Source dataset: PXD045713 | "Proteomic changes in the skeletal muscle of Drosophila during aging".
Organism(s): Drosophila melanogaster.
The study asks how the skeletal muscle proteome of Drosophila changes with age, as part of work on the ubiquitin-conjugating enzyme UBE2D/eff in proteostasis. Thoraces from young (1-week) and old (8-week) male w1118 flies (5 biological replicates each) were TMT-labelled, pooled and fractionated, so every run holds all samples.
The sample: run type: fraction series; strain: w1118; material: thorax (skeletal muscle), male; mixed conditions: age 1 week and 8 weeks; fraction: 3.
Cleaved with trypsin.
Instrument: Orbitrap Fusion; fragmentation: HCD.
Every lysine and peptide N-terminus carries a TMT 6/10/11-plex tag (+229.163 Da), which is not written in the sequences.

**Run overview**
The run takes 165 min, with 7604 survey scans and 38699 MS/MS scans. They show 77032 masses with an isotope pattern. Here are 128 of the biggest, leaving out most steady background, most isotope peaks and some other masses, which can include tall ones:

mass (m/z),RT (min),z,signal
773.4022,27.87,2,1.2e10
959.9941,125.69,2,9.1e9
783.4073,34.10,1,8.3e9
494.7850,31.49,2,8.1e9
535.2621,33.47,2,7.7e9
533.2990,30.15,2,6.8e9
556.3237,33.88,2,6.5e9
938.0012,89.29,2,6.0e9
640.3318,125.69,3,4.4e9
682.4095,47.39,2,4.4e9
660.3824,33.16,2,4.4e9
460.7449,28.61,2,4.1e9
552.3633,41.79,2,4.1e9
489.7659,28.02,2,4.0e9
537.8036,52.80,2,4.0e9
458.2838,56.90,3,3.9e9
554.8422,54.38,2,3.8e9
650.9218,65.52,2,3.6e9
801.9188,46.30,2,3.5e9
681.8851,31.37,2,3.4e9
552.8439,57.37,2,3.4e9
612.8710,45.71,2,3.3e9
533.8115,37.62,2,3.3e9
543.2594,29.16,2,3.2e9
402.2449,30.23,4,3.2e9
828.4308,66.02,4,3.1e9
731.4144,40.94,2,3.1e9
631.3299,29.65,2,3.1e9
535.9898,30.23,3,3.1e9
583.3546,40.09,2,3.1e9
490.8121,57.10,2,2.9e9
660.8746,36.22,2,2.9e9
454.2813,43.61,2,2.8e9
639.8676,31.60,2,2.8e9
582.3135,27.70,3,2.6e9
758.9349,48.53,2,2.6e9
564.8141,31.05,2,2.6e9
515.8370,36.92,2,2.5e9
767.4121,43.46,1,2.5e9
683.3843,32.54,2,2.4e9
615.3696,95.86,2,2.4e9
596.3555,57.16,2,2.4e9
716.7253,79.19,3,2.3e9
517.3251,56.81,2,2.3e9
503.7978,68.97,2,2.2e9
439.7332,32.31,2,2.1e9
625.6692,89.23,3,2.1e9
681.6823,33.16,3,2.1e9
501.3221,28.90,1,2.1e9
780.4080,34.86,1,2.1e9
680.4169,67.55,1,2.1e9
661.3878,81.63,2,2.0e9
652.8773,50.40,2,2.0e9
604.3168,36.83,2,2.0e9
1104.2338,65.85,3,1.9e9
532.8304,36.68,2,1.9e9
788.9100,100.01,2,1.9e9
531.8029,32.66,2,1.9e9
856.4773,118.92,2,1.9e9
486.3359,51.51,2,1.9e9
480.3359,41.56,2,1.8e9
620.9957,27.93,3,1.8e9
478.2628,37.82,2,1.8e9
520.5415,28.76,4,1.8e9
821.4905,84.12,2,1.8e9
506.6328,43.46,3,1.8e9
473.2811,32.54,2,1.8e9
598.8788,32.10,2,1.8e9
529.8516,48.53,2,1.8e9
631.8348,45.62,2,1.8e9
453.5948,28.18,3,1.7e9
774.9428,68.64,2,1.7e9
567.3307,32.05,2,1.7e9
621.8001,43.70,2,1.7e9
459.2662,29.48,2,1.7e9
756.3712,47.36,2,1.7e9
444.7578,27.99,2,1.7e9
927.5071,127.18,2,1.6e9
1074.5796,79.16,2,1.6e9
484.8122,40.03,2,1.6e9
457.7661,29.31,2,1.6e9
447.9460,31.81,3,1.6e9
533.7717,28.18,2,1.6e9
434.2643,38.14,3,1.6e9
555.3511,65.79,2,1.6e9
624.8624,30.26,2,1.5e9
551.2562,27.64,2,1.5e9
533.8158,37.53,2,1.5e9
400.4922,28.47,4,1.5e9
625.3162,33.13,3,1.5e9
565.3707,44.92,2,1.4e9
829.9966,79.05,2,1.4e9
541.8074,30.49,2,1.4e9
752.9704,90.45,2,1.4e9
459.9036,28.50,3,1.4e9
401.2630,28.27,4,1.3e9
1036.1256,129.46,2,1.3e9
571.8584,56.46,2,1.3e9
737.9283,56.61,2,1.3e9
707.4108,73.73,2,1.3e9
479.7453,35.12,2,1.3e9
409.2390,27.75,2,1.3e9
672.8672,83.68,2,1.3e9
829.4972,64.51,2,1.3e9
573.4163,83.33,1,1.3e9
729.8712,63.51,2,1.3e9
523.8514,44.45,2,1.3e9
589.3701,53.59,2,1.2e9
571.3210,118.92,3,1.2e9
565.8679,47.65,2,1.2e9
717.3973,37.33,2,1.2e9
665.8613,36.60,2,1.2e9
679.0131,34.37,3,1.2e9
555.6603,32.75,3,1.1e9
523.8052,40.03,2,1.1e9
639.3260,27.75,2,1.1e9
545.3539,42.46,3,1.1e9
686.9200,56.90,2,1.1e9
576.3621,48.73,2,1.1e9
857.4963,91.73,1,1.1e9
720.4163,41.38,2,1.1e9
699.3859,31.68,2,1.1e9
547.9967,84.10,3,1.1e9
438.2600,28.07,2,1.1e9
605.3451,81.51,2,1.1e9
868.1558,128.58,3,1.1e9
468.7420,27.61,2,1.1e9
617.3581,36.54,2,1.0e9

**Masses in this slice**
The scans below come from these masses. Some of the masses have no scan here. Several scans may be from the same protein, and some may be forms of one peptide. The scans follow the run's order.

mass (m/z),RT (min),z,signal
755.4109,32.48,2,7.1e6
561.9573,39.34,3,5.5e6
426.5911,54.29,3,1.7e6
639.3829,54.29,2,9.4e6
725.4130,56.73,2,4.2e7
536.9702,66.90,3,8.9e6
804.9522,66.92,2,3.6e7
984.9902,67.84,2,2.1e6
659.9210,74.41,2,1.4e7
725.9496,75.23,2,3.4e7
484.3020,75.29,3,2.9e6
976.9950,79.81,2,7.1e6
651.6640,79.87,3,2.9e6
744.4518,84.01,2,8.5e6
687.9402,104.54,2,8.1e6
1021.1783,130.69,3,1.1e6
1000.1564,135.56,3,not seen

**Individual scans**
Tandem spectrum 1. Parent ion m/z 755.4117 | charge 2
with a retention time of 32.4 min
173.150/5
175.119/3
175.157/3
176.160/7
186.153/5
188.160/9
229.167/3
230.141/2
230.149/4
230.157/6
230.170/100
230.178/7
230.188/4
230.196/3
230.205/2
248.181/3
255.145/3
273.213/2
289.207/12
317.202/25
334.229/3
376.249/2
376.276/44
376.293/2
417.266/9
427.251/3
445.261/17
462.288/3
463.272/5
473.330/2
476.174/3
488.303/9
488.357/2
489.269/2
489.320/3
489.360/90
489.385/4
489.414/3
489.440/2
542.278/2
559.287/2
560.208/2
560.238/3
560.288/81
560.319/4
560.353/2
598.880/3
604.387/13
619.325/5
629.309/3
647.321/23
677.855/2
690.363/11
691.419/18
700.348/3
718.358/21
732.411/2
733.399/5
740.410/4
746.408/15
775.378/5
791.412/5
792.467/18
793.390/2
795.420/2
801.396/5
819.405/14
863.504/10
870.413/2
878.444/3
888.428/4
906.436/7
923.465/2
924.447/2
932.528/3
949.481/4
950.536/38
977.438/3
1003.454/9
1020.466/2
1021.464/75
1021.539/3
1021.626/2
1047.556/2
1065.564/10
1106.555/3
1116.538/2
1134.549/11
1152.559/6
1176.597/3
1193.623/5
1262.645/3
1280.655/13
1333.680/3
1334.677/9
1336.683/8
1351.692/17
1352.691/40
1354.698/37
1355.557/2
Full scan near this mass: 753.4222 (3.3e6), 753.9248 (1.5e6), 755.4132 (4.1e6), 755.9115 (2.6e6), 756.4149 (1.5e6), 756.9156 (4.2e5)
Top candidate: SQDSATSDLK
Confidence: near certain
Protein: Protein quick-to-court (qtc, Q9VMU5)
Fragment ions: 376.276 = y1, 489.360 = y2, 604.387 = y3, 691.419 = y4, 792.467 = y5, 863.504 = y6, 950.536 = y7, 1065.564 = y8, 1193.623 = y9, 317.202 = b1, 445.261 = b2, 560.288 = b3, 647.321 = b4, 718.358 = b5, 819.405 = b6, 906.436 = b7, 1021.464 = b8, 1134.549 = b9, 932.528 = y7-H2O, 1047.556 = y8-H2O, 1176.597 = y9-NH3, 427.251 = b2-H2O, 542.278 = b3-H2O, 629.309 = b4-H2O, 700.348 = b5-H2O, 801.396 = b6-H2O, 888.428 = b7-H2O, 1003.454 = b8-H2O, 1116.538 = b9-H2O, 289.207 = a1, 417.266 = a2, 619.325 = a4, 690.363 = a5, 791.412 = a6, 878.444 = a7, 1106.555 = a9, 746.408 = prec-H2O^2, 230.170 = tag ion

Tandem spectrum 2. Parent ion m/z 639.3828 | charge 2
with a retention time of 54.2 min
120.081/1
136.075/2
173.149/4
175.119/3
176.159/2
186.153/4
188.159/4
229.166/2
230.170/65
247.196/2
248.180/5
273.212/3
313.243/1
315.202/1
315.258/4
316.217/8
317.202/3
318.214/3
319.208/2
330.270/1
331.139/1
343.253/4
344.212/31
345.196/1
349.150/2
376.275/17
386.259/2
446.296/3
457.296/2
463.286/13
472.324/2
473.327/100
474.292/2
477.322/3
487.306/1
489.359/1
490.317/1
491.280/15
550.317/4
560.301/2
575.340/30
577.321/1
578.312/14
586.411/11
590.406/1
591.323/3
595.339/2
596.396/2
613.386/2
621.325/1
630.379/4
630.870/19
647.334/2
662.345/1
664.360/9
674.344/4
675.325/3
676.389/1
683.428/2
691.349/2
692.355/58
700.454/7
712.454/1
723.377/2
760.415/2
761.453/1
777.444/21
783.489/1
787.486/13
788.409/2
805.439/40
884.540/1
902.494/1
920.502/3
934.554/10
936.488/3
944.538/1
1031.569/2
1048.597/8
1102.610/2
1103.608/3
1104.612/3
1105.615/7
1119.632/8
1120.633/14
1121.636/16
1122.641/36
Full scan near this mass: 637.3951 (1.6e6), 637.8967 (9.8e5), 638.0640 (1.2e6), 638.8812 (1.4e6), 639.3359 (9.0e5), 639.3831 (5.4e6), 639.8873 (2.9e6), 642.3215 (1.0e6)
Top candidate: NFSNLPK
Confidence: near certain
Protein: Large ribosomal subunit protein uL24m (mRpL24, Q9VMY1)
Fragment ions: 376.275 = y1, 473.327 = y2, 586.411 = y3, 700.454 = y4, 787.486 = y5, 934.554 = y6, 344.212 = b1, 491.280 = b2, 578.312 = b3, 692.355 = b4, 805.439 = b5, 902.494 = b6, 683.428 = y4-NH3, 560.301 = b3-H2O, 674.344 = b4-H2O, 675.325 = b4-NH3, 788.409 = b5-NH3, 316.217 = a1, 463.286 = a2, 550.317 = a3, 664.360 = a4, 777.444 = a5, 630.379 = prec-H2O^2, 630.870 = prec-NH3^2, 331.139 = FSN-H2O internal, 349.150 = FSN internal, 120.081 = immonium F, 230.170 = tag ion

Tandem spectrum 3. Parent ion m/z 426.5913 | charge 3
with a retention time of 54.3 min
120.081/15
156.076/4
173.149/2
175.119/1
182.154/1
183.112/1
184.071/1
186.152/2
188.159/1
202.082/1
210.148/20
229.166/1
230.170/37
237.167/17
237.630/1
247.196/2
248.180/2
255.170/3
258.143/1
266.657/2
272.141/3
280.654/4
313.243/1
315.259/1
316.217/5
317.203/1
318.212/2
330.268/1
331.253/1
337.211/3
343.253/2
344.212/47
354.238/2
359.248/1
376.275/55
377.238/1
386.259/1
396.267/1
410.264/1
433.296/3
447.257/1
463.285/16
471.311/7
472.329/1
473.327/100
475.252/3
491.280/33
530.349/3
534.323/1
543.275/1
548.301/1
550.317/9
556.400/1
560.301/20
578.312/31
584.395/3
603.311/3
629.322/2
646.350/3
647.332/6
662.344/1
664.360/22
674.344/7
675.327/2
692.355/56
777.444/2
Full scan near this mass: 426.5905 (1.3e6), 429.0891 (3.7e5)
Same neutral mass as scan 2, at another charge and at about the same time. Recurring here: scan 2's b1, b2, b3, b4, y1 and y2.
Top candidate: NFSNLPK
Confidence: near certain
Protein: Large ribosomal subunit protein uL24m (mRpL24, Q9VMY1)
Fragment ions: 376.275 = y1, 473.327 = y2, 237.167 = y2^2, 344.212 = b1, 491.280 = b2, 578.312 = b3, 692.355 = b4, 359.248 = y1-NH3, 560.301 = b3-H2O, 674.344 = b4-H2O, 675.327 = b4-NH3, 316.217 = a1, 463.285 = a2, 550.317 = a3, 664.360 = a4, 184.071 = SN-H2O internal, 202.082 = SN internal, 120.081 = immonium F, 230.170 = tag ion

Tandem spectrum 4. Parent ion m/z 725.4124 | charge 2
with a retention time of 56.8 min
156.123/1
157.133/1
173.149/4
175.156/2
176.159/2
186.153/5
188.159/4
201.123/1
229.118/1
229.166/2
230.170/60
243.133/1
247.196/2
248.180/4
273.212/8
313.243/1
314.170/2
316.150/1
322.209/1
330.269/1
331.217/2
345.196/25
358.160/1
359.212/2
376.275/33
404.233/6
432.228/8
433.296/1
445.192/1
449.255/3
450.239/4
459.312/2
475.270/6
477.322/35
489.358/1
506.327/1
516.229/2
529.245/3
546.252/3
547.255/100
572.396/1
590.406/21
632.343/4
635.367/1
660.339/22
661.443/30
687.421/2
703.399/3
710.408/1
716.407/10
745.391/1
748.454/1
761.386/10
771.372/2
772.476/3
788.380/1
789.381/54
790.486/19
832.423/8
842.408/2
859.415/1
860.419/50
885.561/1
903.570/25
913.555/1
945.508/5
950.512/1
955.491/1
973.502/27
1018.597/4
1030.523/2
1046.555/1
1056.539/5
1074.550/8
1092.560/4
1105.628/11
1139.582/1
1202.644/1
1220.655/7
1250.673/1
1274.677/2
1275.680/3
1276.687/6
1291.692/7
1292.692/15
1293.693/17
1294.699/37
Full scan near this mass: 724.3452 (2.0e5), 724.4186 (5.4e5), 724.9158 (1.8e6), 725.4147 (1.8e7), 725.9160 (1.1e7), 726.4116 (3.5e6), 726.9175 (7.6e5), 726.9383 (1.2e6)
Top candidate: DSDIEALTK
Confidence: near certain
Protein: Large ribosomal subunit protein bL28m (mRpL28, Q9VMX0)
Fragment ions: 376.275 = y1, 477.322 = y2, 590.406 = y3, 661.443 = y4, 790.486 = y5, 903.570 = y6, 1018.597 = y7, 1105.628 = y8, 345.196 = b1, 432.228 = b2, 547.255 = b3, 660.339 = b4, 789.381 = b5, 860.419 = b6, 973.502 = b7, 1074.550 = b8, 459.312 = y2-H2O, 572.396 = y3-H2O, 772.476 = y5-H2O, 885.561 = y6-H2O, 529.245 = b3-H2O, 771.372 = b5-H2O, 842.408 = b6-H2O, 955.491 = b7-H2O, 1056.539 = b8-H2O, 404.233 = a2, 632.343 = a4, 761.386 = a5, 832.423 = a6, 945.508 = a7, 1046.555 = a8, 716.407 = prec-H2O^2, 201.123 = DI-CO internal, 229.118 = DI internal, 243.133 = IE internal, 314.170 = IEA internal, 316.150 = SDI internal, 358.160 = DIE internal, 445.192 = SDIE internal, 230.170 = tag ion

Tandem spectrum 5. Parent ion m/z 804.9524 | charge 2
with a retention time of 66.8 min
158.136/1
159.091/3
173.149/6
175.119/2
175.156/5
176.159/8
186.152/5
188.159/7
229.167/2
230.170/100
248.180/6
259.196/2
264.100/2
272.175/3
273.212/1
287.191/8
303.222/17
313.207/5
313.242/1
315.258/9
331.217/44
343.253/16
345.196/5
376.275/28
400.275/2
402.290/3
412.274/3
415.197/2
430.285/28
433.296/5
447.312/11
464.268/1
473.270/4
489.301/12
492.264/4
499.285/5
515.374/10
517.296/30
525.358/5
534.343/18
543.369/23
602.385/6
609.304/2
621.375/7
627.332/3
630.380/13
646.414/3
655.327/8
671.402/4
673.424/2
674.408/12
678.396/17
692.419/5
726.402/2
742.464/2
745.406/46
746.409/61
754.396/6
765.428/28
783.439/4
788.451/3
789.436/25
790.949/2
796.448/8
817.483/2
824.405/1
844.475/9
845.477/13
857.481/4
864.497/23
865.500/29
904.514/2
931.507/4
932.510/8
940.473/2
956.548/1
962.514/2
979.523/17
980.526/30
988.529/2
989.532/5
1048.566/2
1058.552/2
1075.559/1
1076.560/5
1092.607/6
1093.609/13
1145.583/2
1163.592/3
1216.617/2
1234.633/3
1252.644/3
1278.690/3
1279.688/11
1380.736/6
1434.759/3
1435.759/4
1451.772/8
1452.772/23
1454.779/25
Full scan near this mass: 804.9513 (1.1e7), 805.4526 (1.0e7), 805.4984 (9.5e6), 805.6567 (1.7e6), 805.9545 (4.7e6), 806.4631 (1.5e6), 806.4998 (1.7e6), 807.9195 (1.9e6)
Top candidate: TWIDVSGSSAK
Confidence: near certain
Protein: DSec61alpha (Sec61alpha, Q8STG9)
Fragment ions: 376.275 = y1, 447.312 = y2, 534.343 = y3, 621.375 = y4, 678.396 = y5, 765.428 = y6, 864.497 = y7, 979.523 = y8, 1092.607 = y9, 1278.690 = y10, 331.217 = b1, 517.296 = b2, 630.380 = b3, 745.406 = b4, 844.475 = b5, 931.507 = b6, 988.529 = b7, 1075.559 = b8, 430.285 = y2-NH3, 499.285 = b2-H2O, 303.222 = a1, 489.301 = a2, 602.385 = a3, 415.197 = WID internal, 159.091 = immonium W, 230.170 = tag ion

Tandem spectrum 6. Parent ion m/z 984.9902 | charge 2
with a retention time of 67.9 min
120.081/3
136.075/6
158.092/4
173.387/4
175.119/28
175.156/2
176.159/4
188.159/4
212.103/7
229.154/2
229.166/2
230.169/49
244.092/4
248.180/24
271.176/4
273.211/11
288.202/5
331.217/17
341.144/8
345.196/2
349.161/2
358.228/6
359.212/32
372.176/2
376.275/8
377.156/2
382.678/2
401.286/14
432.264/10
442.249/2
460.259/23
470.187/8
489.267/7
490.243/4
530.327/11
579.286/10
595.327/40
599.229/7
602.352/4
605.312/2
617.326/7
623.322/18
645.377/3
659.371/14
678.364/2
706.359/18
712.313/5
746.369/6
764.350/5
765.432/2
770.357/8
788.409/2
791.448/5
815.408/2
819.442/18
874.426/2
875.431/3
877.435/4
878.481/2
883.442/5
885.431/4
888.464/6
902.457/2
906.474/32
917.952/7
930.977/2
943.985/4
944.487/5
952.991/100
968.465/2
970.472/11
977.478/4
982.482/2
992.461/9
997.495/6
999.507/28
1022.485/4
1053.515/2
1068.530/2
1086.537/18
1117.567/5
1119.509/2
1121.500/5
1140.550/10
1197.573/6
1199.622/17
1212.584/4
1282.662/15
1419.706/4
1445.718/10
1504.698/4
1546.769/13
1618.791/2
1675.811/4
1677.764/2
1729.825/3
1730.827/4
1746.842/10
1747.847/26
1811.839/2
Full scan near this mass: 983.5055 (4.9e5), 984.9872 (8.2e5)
Top candidate: ETYM(+15.99)LSPNEEELIR
Confidence: near certain
Protein: RH26533p (Dmel\CG31769, Q8SZK5)
Fragment ions: 175.119 = y1, 288.202 = y2, 401.286 = y3, 530.327 = y4, 659.371 = y5, 788.409 = y6, 902.457 = y7, 999.507 = y8, 1086.537 = y9, 1199.622 = y10, 359.212 = b1, 460.259 = b2, 623.322 = b3, 770.357 = b4, 883.442 = b5, 970.472 = b6, 158.092 = y1-NH3, 271.176 = y2-NH3, 885.431 = y7-NH3, 982.482 = y8-NH3, 1068.530 = y9-H2O, 1282.662 = y11-CH4SO, 1445.718 = y12-CH4SO, 1546.769 = y13-CH4SO, 442.249 = b2-H2O, 605.312 = b3-H2O, 706.359 = b4-CH4SO, 819.442 = b5-CH4SO, 906.474 = b6-CH4SO, 1117.567 = b8-CH4SO, 1504.698 = b11-CH4SO, 331.217 = a1, 432.264 = a2, 595.327 = a3, 952.991 = prec-CH4SO^2, 341.144 = PNE internal, 372.176 = EEL internal, 470.187 = PNEE internal, 599.229 = PNEEE internal, 712.313 = PNEEEL internal, 136.075 = immonium Y, 230.169 = tag ion

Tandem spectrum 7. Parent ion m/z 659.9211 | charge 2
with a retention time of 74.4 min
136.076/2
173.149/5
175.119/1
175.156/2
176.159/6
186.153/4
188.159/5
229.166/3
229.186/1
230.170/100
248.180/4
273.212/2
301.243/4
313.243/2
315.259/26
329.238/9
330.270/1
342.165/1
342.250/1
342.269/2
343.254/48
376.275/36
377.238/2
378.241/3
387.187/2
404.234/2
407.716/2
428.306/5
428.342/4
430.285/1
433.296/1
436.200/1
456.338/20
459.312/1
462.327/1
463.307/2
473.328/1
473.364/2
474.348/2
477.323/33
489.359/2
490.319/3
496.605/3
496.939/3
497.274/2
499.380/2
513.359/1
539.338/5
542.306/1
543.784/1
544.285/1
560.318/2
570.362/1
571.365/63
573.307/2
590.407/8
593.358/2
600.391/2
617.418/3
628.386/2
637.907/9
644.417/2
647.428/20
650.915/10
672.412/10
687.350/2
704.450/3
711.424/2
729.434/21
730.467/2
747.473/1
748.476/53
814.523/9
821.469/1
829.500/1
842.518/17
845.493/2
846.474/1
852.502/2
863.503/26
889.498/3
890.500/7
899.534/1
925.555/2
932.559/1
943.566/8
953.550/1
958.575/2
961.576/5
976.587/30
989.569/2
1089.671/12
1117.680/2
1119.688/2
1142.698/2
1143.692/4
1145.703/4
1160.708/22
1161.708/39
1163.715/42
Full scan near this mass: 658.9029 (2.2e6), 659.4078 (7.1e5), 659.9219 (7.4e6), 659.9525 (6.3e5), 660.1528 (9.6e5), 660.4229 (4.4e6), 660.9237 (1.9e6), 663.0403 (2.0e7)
Top candidate: LLDTGITK
Confidence: near certain
Protein: Chaski, isoform A (chk, Q8T043)
Fragment ions: 376.275 = y1, 477.323 = y2, 590.407 = y3, 647.428 = y4, 748.476 = y5, 863.503 = y6, 976.587 = y7, 343.254 = b1, 456.338 = b2, 571.365 = b3, 672.412 = b4, 729.434 = b5, 842.518 = b6, 943.566 = b7, 459.312 = y2-H2O, 730.467 = y5-H2O, 845.493 = y6-H2O, 846.474 = y6-NH3, 958.575 = y7-H2O, 711.424 = b5-H2O, 925.555 = b7-H2O, 315.259 = a1, 428.342 = a2, 644.417 = a4, 814.523 = a6, 650.915 = prec-H2O^2, 387.187 = LDTG internal, 230.170 = tag ion

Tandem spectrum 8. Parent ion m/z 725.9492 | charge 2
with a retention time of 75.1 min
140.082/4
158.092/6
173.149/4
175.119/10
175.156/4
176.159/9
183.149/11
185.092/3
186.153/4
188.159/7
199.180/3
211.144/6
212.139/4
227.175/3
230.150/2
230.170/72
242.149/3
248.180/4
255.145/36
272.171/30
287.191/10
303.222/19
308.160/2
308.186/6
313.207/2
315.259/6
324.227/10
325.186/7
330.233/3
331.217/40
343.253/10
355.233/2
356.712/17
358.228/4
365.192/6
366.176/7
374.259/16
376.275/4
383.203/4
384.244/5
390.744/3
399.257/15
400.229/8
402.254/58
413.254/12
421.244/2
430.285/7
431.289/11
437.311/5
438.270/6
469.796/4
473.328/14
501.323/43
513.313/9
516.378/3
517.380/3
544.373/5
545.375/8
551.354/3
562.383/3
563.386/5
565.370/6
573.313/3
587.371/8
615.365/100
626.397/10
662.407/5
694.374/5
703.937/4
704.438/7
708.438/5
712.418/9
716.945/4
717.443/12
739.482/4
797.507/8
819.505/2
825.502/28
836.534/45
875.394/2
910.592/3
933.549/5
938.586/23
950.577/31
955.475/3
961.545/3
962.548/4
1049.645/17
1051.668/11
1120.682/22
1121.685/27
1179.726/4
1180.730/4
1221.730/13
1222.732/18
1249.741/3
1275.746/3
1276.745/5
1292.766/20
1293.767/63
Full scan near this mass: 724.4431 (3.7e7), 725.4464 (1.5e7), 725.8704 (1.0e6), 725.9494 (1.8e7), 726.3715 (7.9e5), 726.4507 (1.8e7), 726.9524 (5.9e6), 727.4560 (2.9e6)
Top candidate: TAVNPILLQPR
Confidence: near certain
Protein: Probable cytochrome P450 12e1, mitochondrial (Cyp12e1, Q9VGZ0)
Fragment ions: 175.119 = y1, 272.171 = y2, 400.229 = y3, 513.313 = y4, 626.397 = y5, 739.482 = y6, 836.534 = y7, 950.577 = y8, 1049.645 = y9, 1120.682 = y10, 331.217 = b1, 402.254 = b2, 501.323 = b3, 615.365 = b4, 712.418 = b5, 825.502 = b6, 938.586 = b7, 1051.668 = b8, 1179.726 = b9, 158.092 = y1-NH3, 255.145 = y2-NH3, 383.203 = y3-NH3, 819.505 = y7-NH3, 933.549 = y8-NH3, 384.244 = b2-H2O, 303.222 = a1, 374.259 = a2, 473.328 = a3, 587.371 = a4, 797.507 = a6, 910.592 = a7, 716.945 = prec-H2O^2, 717.443 = prec-NH3^2, 183.149 = PI-CO internal, 199.180 = IL-CO internal, 211.144 = PI internal, 227.175 = IL internal, 242.149 = LQ internal, 324.227 = PIL internal, 325.186 = NPI internal, 355.233 = LLQ internal, 437.311 = PILL internal, 438.270 = NPIL internal, 565.370 = PILLQ internal, 230.170 = tag ion, 1121.685 = y10 iso1, 1180.730 = b9 iso1

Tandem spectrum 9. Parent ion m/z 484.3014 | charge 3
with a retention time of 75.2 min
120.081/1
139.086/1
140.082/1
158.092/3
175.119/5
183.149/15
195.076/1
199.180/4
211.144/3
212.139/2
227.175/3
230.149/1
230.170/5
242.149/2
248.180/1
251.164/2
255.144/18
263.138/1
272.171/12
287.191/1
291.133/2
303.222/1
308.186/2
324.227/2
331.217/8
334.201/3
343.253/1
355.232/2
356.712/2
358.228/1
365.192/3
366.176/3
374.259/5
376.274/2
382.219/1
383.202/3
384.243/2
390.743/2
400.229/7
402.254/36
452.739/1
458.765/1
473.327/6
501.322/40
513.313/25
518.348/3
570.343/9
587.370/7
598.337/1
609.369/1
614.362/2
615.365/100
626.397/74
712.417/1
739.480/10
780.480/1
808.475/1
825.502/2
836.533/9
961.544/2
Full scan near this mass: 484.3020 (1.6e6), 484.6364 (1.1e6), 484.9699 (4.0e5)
Same neutral mass as scan 8, in a different charge state and at about the same time. Shared peaks include scan 8's b6, y1, y2, y3, y4, y5, y6 and y7.
Top candidate: TAVNPILLQPR
Confidence: near certain
Protein: Probable cytochrome P450 12e1, mitochondrial (Cyp12e1, Q9VGZ0)
Fragment ions: 175.119 = y1, 272.171 = y2, 400.229 = y3, 513.313 = y4, 626.397 = y5, 739.480 = y6, 836.533 = y7, 331.217 = b1, 402.254 = b2, 501.322 = b3, 615.365 = b4, 712.417 = b5, 825.502 = b6, 158.092 = y1-NH3, 255.144 = y2-NH3, 382.219 = y3-H2O, 383.202 = y3-NH3, 609.369 = y5-NH3, 384.243 = b2-H2O, 598.337 = b4-NH3, 808.475 = b6-NH3, 303.222 = a1, 374.259 = a2, 473.327 = a3, 587.370 = a4, 183.149 = PI-CO internal, 199.180 = IL-CO internal, 211.144 = PI internal, 227.175 = IL internal, 242.149 = LQ internal, 324.227 = PIL internal, 355.232 = LLQ internal, 230.170 = tag ion

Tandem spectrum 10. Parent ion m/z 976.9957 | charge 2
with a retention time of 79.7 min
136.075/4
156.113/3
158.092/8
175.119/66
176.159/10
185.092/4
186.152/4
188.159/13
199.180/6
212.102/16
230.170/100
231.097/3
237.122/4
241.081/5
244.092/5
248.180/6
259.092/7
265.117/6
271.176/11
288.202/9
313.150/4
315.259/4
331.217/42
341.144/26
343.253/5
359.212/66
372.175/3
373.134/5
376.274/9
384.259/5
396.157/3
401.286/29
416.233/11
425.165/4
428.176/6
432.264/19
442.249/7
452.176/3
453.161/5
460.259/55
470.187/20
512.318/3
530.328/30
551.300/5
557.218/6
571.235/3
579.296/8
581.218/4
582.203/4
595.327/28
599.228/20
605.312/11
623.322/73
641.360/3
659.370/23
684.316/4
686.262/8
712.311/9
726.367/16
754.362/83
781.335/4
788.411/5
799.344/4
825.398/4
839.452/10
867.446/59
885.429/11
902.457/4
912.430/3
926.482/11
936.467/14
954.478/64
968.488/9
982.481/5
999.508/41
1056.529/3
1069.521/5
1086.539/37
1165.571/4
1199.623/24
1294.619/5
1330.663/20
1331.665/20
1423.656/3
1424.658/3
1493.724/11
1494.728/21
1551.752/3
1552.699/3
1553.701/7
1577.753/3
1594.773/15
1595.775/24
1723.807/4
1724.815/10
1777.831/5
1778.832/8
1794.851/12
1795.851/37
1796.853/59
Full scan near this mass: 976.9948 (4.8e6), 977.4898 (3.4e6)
Compared with scan 6, the neutral mass is about 15.99 Da lighter. The peaks in common include scan 6's y3, y4, y5, y6, y7, y8, y9 and y10. Shifted by that mass: that scan's b4 to 754.362, b5 to 867.446, b6 to 954.478.
Top candidate: ETYMLSPNEEELIR
Confidence: near certain
Protein: RH26533p (Dmel\CG31769, Q8SZK5)
Fragment ions: 175.119 = y1, 288.202 = y2, 401.286 = y3, 530.328 = y4, 659.370 = y5, 788.411 = y6, 902.457 = y7, 999.508 = y8, 1086.539 = y9, 1199.623 = y10, 1330.663 = y11, 1493.724 = y12, 1594.773 = y13, 359.212 = b1, 460.259 = b2, 623.322 = b3, 754.362 = b4, 867.446 = b5, 954.478 = b6, 1165.571 = b8, 1294.619 = b9, 1423.656 = b10, 1552.699 = b11, 158.092 = y1-NH3, 271.176 = y2-NH3, 384.259 = y3-NH3, 512.318 = y4-H2O, 641.360 = y5-H2O, 885.429 = y7-NH3, 982.481 = y8-NH3, 1069.521 = y9-NH3, 1577.753 = y13-NH3, 442.249 = b2-H2O, 605.312 = b3-H2O, 936.467 = b6-H2O, 331.217 = a1, 432.264 = a2, 595.327 = a3, 726.367 = a4, 839.452 = a5, 926.482 = a6, 968.488 = prec-NH3^2, 185.092 = SP internal, 212.102 = PN internal, 231.097 = EE-CO internal, 237.122 = TY-CO internal, 241.081 = EE-H2O internal, 244.092 = NE internal, 259.092 = EE internal, 265.117 = TY internal, 341.144 = PNE internal, 372.175 = EEL internal, 373.134 = NEE internal, 396.157 = TYM internal, 428.176 = SPNE internal, 470.187 = PNEE internal, 599.228 = PNEEE internal, 712.311 = PNEEEL internal, 136.075 = immonium Y, 230.170 = tag ion, 1331.665 = y11 iso1, 1424.658 = b10 iso1, 1595.775 = y13 iso1

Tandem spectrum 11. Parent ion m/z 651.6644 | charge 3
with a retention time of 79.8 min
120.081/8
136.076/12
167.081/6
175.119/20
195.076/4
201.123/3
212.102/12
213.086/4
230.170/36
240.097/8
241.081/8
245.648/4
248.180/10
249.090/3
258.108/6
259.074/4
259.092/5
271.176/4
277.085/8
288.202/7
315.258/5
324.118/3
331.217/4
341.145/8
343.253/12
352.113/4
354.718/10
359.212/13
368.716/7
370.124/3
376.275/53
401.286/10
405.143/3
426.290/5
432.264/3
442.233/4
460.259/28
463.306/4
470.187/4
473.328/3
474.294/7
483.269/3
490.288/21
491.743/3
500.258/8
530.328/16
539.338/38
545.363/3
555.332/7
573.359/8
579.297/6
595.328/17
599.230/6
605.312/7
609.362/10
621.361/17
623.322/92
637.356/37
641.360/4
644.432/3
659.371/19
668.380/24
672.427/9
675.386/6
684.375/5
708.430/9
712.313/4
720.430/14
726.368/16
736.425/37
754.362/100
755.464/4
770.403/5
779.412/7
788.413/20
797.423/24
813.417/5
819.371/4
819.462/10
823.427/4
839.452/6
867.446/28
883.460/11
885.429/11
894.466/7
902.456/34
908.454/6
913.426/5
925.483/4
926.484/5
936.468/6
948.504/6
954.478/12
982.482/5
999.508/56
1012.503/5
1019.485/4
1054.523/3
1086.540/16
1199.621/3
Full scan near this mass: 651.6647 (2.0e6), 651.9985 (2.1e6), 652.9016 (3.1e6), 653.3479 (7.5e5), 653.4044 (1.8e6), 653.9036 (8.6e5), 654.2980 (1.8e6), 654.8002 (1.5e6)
Same neutral mass as scan 10, in a different charge state and at about the same time. Shared peaks include that scan's y3, y4, y5, y6, y7, y8, y9 and y10.
Top candidate: ETYMLSPNEEELIR
Confidence: near certain
Protein: RH26533p (Dmel\CG31769, Q8SZK5)
Fragment ions: 175.119 = y1, 288.202 = y2, 401.286 = y3, 530.328 = y4, 659.371 = y5, 788.413 = y6, 902.456 = y7, 999.508 = y8, 500.258 = y8^2, 1086.540 = y9, 1199.621 = y10, 359.212 = b1, 460.259 = b2, 623.322 = b3, 754.362 = b4, 867.446 = b5, 954.478 = b6, 271.176 = y2-NH3, 641.360 = y5-H2O, 770.403 = y6-H2O, 885.429 = y7-NH3, 982.482 = y8-NH3, 491.743 = y8-NH3^2, 605.312 = b3-H2O, 936.468 = b6-H2O, 331.217 = a1, 432.264 = a2, 595.328 = a3, 726.368 = a4, 839.452 = a5, 926.484 = a6, 201.123 = LS internal, 212.102 = PN internal, 241.081 = EE-H2O internal, 259.092 = EE internal, 341.145 = PNE internal, 470.187 = PNEE internal, 599.230 = PNEEE internal, 712.313 = PNEEEL internal, 136.076 = immonium Y, 230.170 = tag ion

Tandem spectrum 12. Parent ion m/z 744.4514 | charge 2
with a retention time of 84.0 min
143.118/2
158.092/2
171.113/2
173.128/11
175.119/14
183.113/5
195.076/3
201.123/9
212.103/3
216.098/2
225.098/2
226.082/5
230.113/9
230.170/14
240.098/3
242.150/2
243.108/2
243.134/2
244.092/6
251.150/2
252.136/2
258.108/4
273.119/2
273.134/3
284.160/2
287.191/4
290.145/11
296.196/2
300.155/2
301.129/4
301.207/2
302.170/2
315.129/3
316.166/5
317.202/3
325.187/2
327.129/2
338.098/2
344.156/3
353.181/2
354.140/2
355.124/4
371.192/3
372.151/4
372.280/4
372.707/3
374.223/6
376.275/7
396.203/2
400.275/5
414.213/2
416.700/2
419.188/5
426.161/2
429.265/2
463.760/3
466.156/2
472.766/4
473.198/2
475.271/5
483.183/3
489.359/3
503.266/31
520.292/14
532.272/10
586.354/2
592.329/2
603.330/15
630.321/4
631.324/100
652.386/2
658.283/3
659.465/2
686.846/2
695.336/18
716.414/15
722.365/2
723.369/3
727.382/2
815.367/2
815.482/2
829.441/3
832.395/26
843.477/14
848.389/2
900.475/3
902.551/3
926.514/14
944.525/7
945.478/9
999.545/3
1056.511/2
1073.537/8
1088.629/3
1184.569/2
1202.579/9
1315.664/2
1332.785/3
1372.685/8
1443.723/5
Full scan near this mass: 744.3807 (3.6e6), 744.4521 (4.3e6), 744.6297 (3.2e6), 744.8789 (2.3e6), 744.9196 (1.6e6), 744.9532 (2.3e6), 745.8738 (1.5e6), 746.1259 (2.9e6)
Top candidate: GIWGGEAVIK
Confidence: very likely
Protein: Large ribosomal subunit protein bL28m (mRpL28, Q9VMX0)
Fragment ions: 376.275 = y1, 489.359 = y2, 659.465 = y4, 902.551 = y7, 1088.629 = y8, 287.191 = b1, 400.275 = b2, 586.354 = b3, 829.441 = b6, 900.475 = b7, 999.545 = b8, 372.280 = a2, 230.170 = tag ion

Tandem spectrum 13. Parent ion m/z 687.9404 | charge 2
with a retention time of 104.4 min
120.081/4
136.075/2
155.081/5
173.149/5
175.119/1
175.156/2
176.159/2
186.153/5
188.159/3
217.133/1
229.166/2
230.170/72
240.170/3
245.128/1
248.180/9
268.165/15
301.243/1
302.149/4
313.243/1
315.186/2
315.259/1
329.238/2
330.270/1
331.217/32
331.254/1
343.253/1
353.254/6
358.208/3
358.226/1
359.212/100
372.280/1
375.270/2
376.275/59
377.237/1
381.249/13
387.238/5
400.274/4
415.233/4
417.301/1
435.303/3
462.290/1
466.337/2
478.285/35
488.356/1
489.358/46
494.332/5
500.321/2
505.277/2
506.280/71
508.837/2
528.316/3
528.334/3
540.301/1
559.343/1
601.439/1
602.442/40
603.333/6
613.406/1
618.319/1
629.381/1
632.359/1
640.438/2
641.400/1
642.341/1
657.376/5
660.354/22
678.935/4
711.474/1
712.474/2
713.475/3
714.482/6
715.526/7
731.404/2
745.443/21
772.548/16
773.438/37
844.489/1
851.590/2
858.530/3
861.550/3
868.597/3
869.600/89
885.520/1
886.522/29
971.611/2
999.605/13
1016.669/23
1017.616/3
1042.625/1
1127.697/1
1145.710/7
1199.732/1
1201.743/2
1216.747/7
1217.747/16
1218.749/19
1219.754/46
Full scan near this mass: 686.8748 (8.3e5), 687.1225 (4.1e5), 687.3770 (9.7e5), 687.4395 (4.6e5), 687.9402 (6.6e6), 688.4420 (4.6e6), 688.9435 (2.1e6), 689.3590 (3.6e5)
Top candidate: EFPGIIIK
Confidence: near certain
Protein: Large ribosomal subunit protein uL24m (mRpL24, Q9VMY1)
Fragment ions: 376.275 = y1, 489.358 = y2, 602.442 = y3, 715.526 = y4, 772.548 = y5, 869.600 = y6, 435.303 = y6^2, 1016.669 = y7, 508.837 = y7^2, 359.212 = b1, 506.280 = b2, 603.333 = b3, 660.354 = b4, 773.438 = b5, 886.522 = b6, 999.605 = b7, 500.321 = y7-NH3^2, 642.341 = b4-H2O, 331.217 = a1, 478.285 = a2, 632.359 = a4, 745.443 = a5, 858.530 = a6, 971.611 = a7, 678.935 = prec-H2O^2, 155.081 = PG internal, 217.133 = FP-CO internal, 245.128 = FP internal, 268.165 = PGI internal, 302.149 = FPG internal, 381.249 = PGII internal, 415.233 = FPGI internal, 494.332 = PGIII internal, 120.081 = immonium F, 230.170 = tag ion

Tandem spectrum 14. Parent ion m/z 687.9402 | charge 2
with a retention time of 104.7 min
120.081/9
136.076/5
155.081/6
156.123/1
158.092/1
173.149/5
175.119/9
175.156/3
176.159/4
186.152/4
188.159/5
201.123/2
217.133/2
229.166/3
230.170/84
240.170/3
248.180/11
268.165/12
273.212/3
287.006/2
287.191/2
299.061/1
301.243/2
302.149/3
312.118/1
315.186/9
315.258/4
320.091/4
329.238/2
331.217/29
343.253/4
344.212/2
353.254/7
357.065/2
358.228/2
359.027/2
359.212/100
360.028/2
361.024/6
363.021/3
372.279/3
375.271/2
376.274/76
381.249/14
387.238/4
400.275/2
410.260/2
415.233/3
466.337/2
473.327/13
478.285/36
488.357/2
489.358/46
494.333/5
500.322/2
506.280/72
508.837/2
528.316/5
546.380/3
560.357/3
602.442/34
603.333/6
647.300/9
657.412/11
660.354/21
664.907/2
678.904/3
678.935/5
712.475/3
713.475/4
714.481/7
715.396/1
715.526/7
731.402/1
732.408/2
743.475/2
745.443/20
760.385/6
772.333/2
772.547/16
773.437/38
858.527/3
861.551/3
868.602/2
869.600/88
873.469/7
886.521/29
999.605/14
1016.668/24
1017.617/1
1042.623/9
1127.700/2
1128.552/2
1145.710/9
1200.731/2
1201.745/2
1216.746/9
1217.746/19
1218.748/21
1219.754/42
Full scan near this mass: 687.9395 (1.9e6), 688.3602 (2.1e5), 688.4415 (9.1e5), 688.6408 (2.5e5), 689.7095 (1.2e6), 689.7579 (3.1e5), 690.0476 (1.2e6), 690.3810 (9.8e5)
Same precursor as scan 13 and at about the same time. Recurring here: scan 13's y1, y2, y3, y4, y5, y6, y7 and y7^2.
Top candidate: EFPGIIIK
Confidence: near certain
Protein: Large ribosomal subunit protein uL24m (mRpL24, Q9VMY1)
Fragment ions: 376.274 = y1, 489.358 = y2, 602.442 = y3, 715.526 = y4, 772.547 = y5, 869.600 = y6, 1016.668 = y7, 508.837 = y7^2, 359.212 = b1, 506.280 = b2, 603.333 = b3, 660.354 = b4, 773.437 = b5, 886.521 = b6, 999.605 = b7, 500.322 = y7-NH3^2, 331.217 = a1, 478.285 = a2, 745.443 = a5, 858.527 = a6, 678.935 = prec-H2O^2, 155.081 = PG internal, 268.165 = PGI internal, 302.149 = FPG internal, 381.249 = PGII internal, 415.233 = FPGI internal, 494.333 = PGIII internal, 120.081 = immonium F, 230.170 = tag ion

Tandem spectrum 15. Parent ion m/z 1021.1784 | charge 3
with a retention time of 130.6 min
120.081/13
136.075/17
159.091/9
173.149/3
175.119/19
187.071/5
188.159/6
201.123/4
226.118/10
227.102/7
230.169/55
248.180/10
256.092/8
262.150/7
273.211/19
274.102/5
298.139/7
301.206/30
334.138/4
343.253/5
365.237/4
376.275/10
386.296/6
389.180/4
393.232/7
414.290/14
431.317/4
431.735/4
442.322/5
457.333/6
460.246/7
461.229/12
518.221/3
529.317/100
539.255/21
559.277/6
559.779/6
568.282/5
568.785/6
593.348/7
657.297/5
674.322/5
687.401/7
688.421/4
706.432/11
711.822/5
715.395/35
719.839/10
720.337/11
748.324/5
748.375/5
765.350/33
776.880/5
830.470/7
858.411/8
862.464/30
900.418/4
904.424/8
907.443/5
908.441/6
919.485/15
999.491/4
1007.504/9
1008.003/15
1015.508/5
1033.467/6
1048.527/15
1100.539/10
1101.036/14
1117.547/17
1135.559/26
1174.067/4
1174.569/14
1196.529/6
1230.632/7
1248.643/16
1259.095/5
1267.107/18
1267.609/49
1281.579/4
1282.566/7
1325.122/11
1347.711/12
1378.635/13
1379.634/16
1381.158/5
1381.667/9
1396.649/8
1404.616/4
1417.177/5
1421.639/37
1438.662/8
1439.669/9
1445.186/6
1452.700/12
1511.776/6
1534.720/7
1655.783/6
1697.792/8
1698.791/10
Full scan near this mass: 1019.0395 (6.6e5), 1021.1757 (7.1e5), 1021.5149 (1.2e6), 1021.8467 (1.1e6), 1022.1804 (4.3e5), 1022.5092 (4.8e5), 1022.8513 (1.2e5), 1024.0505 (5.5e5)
Top candidate: ALDWFGESLVYLPQYERPEYNSR
Confidence: near certain
Protein: Large proline-rich protein BAG6 (clone 2.45, B7Z0D3)
Fragment ions: 175.119 = y1, 262.150 = y2, 539.255 = y4, 765.350 = y6, 461.229 = y7^2, 1438.662 = y11, 719.839 = y11^2, 907.443 = y14^2, 1007.504 = y16^2, 1100.539 = y18^2, 1174.067 = y19^2, 1267.107 = y20^2, 1381.158 = y22^2, 301.206 = b1, 414.290 = b2, 529.317 = b3, 715.395 = b4, 862.464 = b5, 919.485 = b6, 1048.527 = b7, 1135.559 = b8, 1248.643 = b9, 1347.711 = b10, 748.324 = y6-NH3, 904.424 = y7-NH3, 1033.467 = y8-NH3, 1196.529 = y9-NH3, 1421.639 = y11-NH3, 1534.720 = y12-NH3, 1697.792 = y13-NH3, 1117.547 = b8-H2O, 1230.632 = b9-H2O, 273.211 = a1, 386.296 = a2, 687.401 = a4, 1015.508 = prec-NH3^3, 187.071 = GE internal, 201.123 = SL internal, 226.118 = PQ internal, 227.102 = PE internal, 256.092 = GES-H2O internal, 274.102 = GES internal, 334.138 = FGE internal, 389.180 = PQY internal, 518.221 = PQYE internal, 674.322 = PQYER internal, 120.081 = immonium F, 136.075 = immonium Y, 159.091 = immonium W, 230.169 = tag ion, 720.337 = y11^2 iso1, 1008.003 = y16^2 iso1, 1101.036 = y18^2 iso1, 1267.609 = y20^2 iso1, 1381.667 = y22^2 iso1, 1439.669 = y11 iso1, 1698.791 = y13-NH3 iso1

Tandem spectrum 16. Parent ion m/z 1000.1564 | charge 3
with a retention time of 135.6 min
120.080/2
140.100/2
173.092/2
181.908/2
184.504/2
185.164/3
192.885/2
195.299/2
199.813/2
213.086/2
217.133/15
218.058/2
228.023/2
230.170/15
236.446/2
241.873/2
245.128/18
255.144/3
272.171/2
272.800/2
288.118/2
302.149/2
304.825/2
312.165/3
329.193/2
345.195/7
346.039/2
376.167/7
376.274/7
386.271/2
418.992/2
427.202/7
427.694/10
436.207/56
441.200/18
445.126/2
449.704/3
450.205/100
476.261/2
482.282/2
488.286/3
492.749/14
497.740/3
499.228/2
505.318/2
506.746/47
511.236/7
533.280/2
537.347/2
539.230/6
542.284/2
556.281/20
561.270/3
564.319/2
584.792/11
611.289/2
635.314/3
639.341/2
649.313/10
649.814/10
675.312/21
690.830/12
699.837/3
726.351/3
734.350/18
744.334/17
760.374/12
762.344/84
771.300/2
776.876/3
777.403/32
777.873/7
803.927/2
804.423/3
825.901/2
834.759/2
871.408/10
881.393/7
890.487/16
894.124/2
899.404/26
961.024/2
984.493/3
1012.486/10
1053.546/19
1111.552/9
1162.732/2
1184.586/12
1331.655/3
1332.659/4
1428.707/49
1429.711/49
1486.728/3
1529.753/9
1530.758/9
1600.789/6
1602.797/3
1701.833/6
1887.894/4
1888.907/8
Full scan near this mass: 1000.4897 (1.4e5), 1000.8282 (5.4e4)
Top candidate: DESNSHLVGETATPFMYLPFGFGPR
Confidence: near certain
Protein: Probable cytochrome P450 12e1, mitochondrial (Cyp12e1, Q9VGZ0)
Fragment ions: 272.171 = y2, 329.193 = y3, 476.261 = y4, 533.280 = y5, 777.403 = y7, 890.487 = y8, 1053.546 = y9, 1184.586 = y10, 1331.655 = y11, 1428.707 = y12, 1529.753 = y13, 1600.789 = y14, 1701.833 = y15, 1887.894 = y17, 345.195 = b1, 561.270 = b3, 675.312 = b4, 762.344 = b5, 899.404 = b6, 450.205 = b6^2, 1012.486 = b7, 506.746 = b7^2, 1111.552 = b8, 556.281 = b8^2, 584.792 = b9^2, 649.313 = b10^2, 699.837 = b11^2, 255.144 = y2-NH3, 312.165 = y3-NH3, 760.374 = y7-NH3, 744.334 = b5-H2O, 881.393 = b6-H2O, 441.200 = b6-H2O^2, 497.740 = b7-H2O^2, 690.830 = b11-H2O^2, 726.351 = b12-H2O^2, 776.876 = b13-H2O^2, 734.350 = a5, 871.408 = a6, 984.493 = a7, 173.092 = TA internal, 217.133 = PF-CO internal, 245.128 = PF internal, 288.118 = GET internal, 302.149 = PFG internal, 376.167 = PFM internal, 539.230 = PFMY internal, 120.080 = immonium F, 230.170 = tag ion, 649.814 = b10^2 iso1, 1332.659 = y11 iso1, 1429.711 = y12 iso1, 1530.758 = y13 iso1, 1888.907 = y17 iso1

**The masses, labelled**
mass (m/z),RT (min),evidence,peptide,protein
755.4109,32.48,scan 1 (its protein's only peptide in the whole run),SQDSATSDLK,qtc (rests on one peptide)
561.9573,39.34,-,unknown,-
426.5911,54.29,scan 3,NFSNLPK,mRpL24
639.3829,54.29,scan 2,NFSNLPK,mRpL24
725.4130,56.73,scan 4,DSDIEALTK,mRpL28
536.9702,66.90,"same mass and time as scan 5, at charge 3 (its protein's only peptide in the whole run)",TWIDVSGSSAK,Sec61alpha (rests on one peptide)
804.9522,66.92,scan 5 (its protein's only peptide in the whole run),TWIDVSGSSAK,Sec61alpha (rests on one peptide)
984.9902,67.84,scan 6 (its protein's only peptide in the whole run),ETYM(+15.99)LSPNEEELIR,RH26533p (Q8SZK5) (rests on one peptide)
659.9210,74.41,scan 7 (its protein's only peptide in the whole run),LLDTGITK,chk (rests on one peptide)
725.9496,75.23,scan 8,TAVNPILLQPR,Cyp12e1
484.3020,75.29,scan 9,TAVNPILLQPR,Cyp12e1
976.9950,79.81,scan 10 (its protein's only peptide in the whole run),ETYMLSPNEEELIR,RH26533p (Q8SZK5) (rests on one peptide)
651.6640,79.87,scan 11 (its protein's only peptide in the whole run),ETYMLSPNEEELIR,RH26533p (Q8SZK5) (rests on one peptide)
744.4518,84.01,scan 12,GIWGGEAVIK,mRpL28
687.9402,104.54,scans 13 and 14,EFPGIIIK,mRpL24
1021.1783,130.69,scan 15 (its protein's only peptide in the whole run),ALDWFGESLVYLPQYERPEYNSR,clone 2.45 (rests on one peptide)
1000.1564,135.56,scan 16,DESNSHLVGETATPFMYLPFGFGPR,Cyp12e1

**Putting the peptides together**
- Scans 2, 3, 13 and 14: 2 peptides of Large ribosomal subunit protein uL24m (mRpL24, Q9VMY1). These scans cover residues 13-19 and 131-138 of its 247 residues.
- Scans 4 and 12: 2 peptides of Large ribosomal subunit protein bL28m (mRpL28, Q9VMX0). These scans cover residues 85-94 and 273-281 of its 302 residues.
- Scans 8, 9 and 16: 2 peptides of Probable cytochrome P450 12e1, mitochondrial (Cyp12e1, Q9VGZ0). These scans cover residues 148-158 and 442-466 of its 522 residues.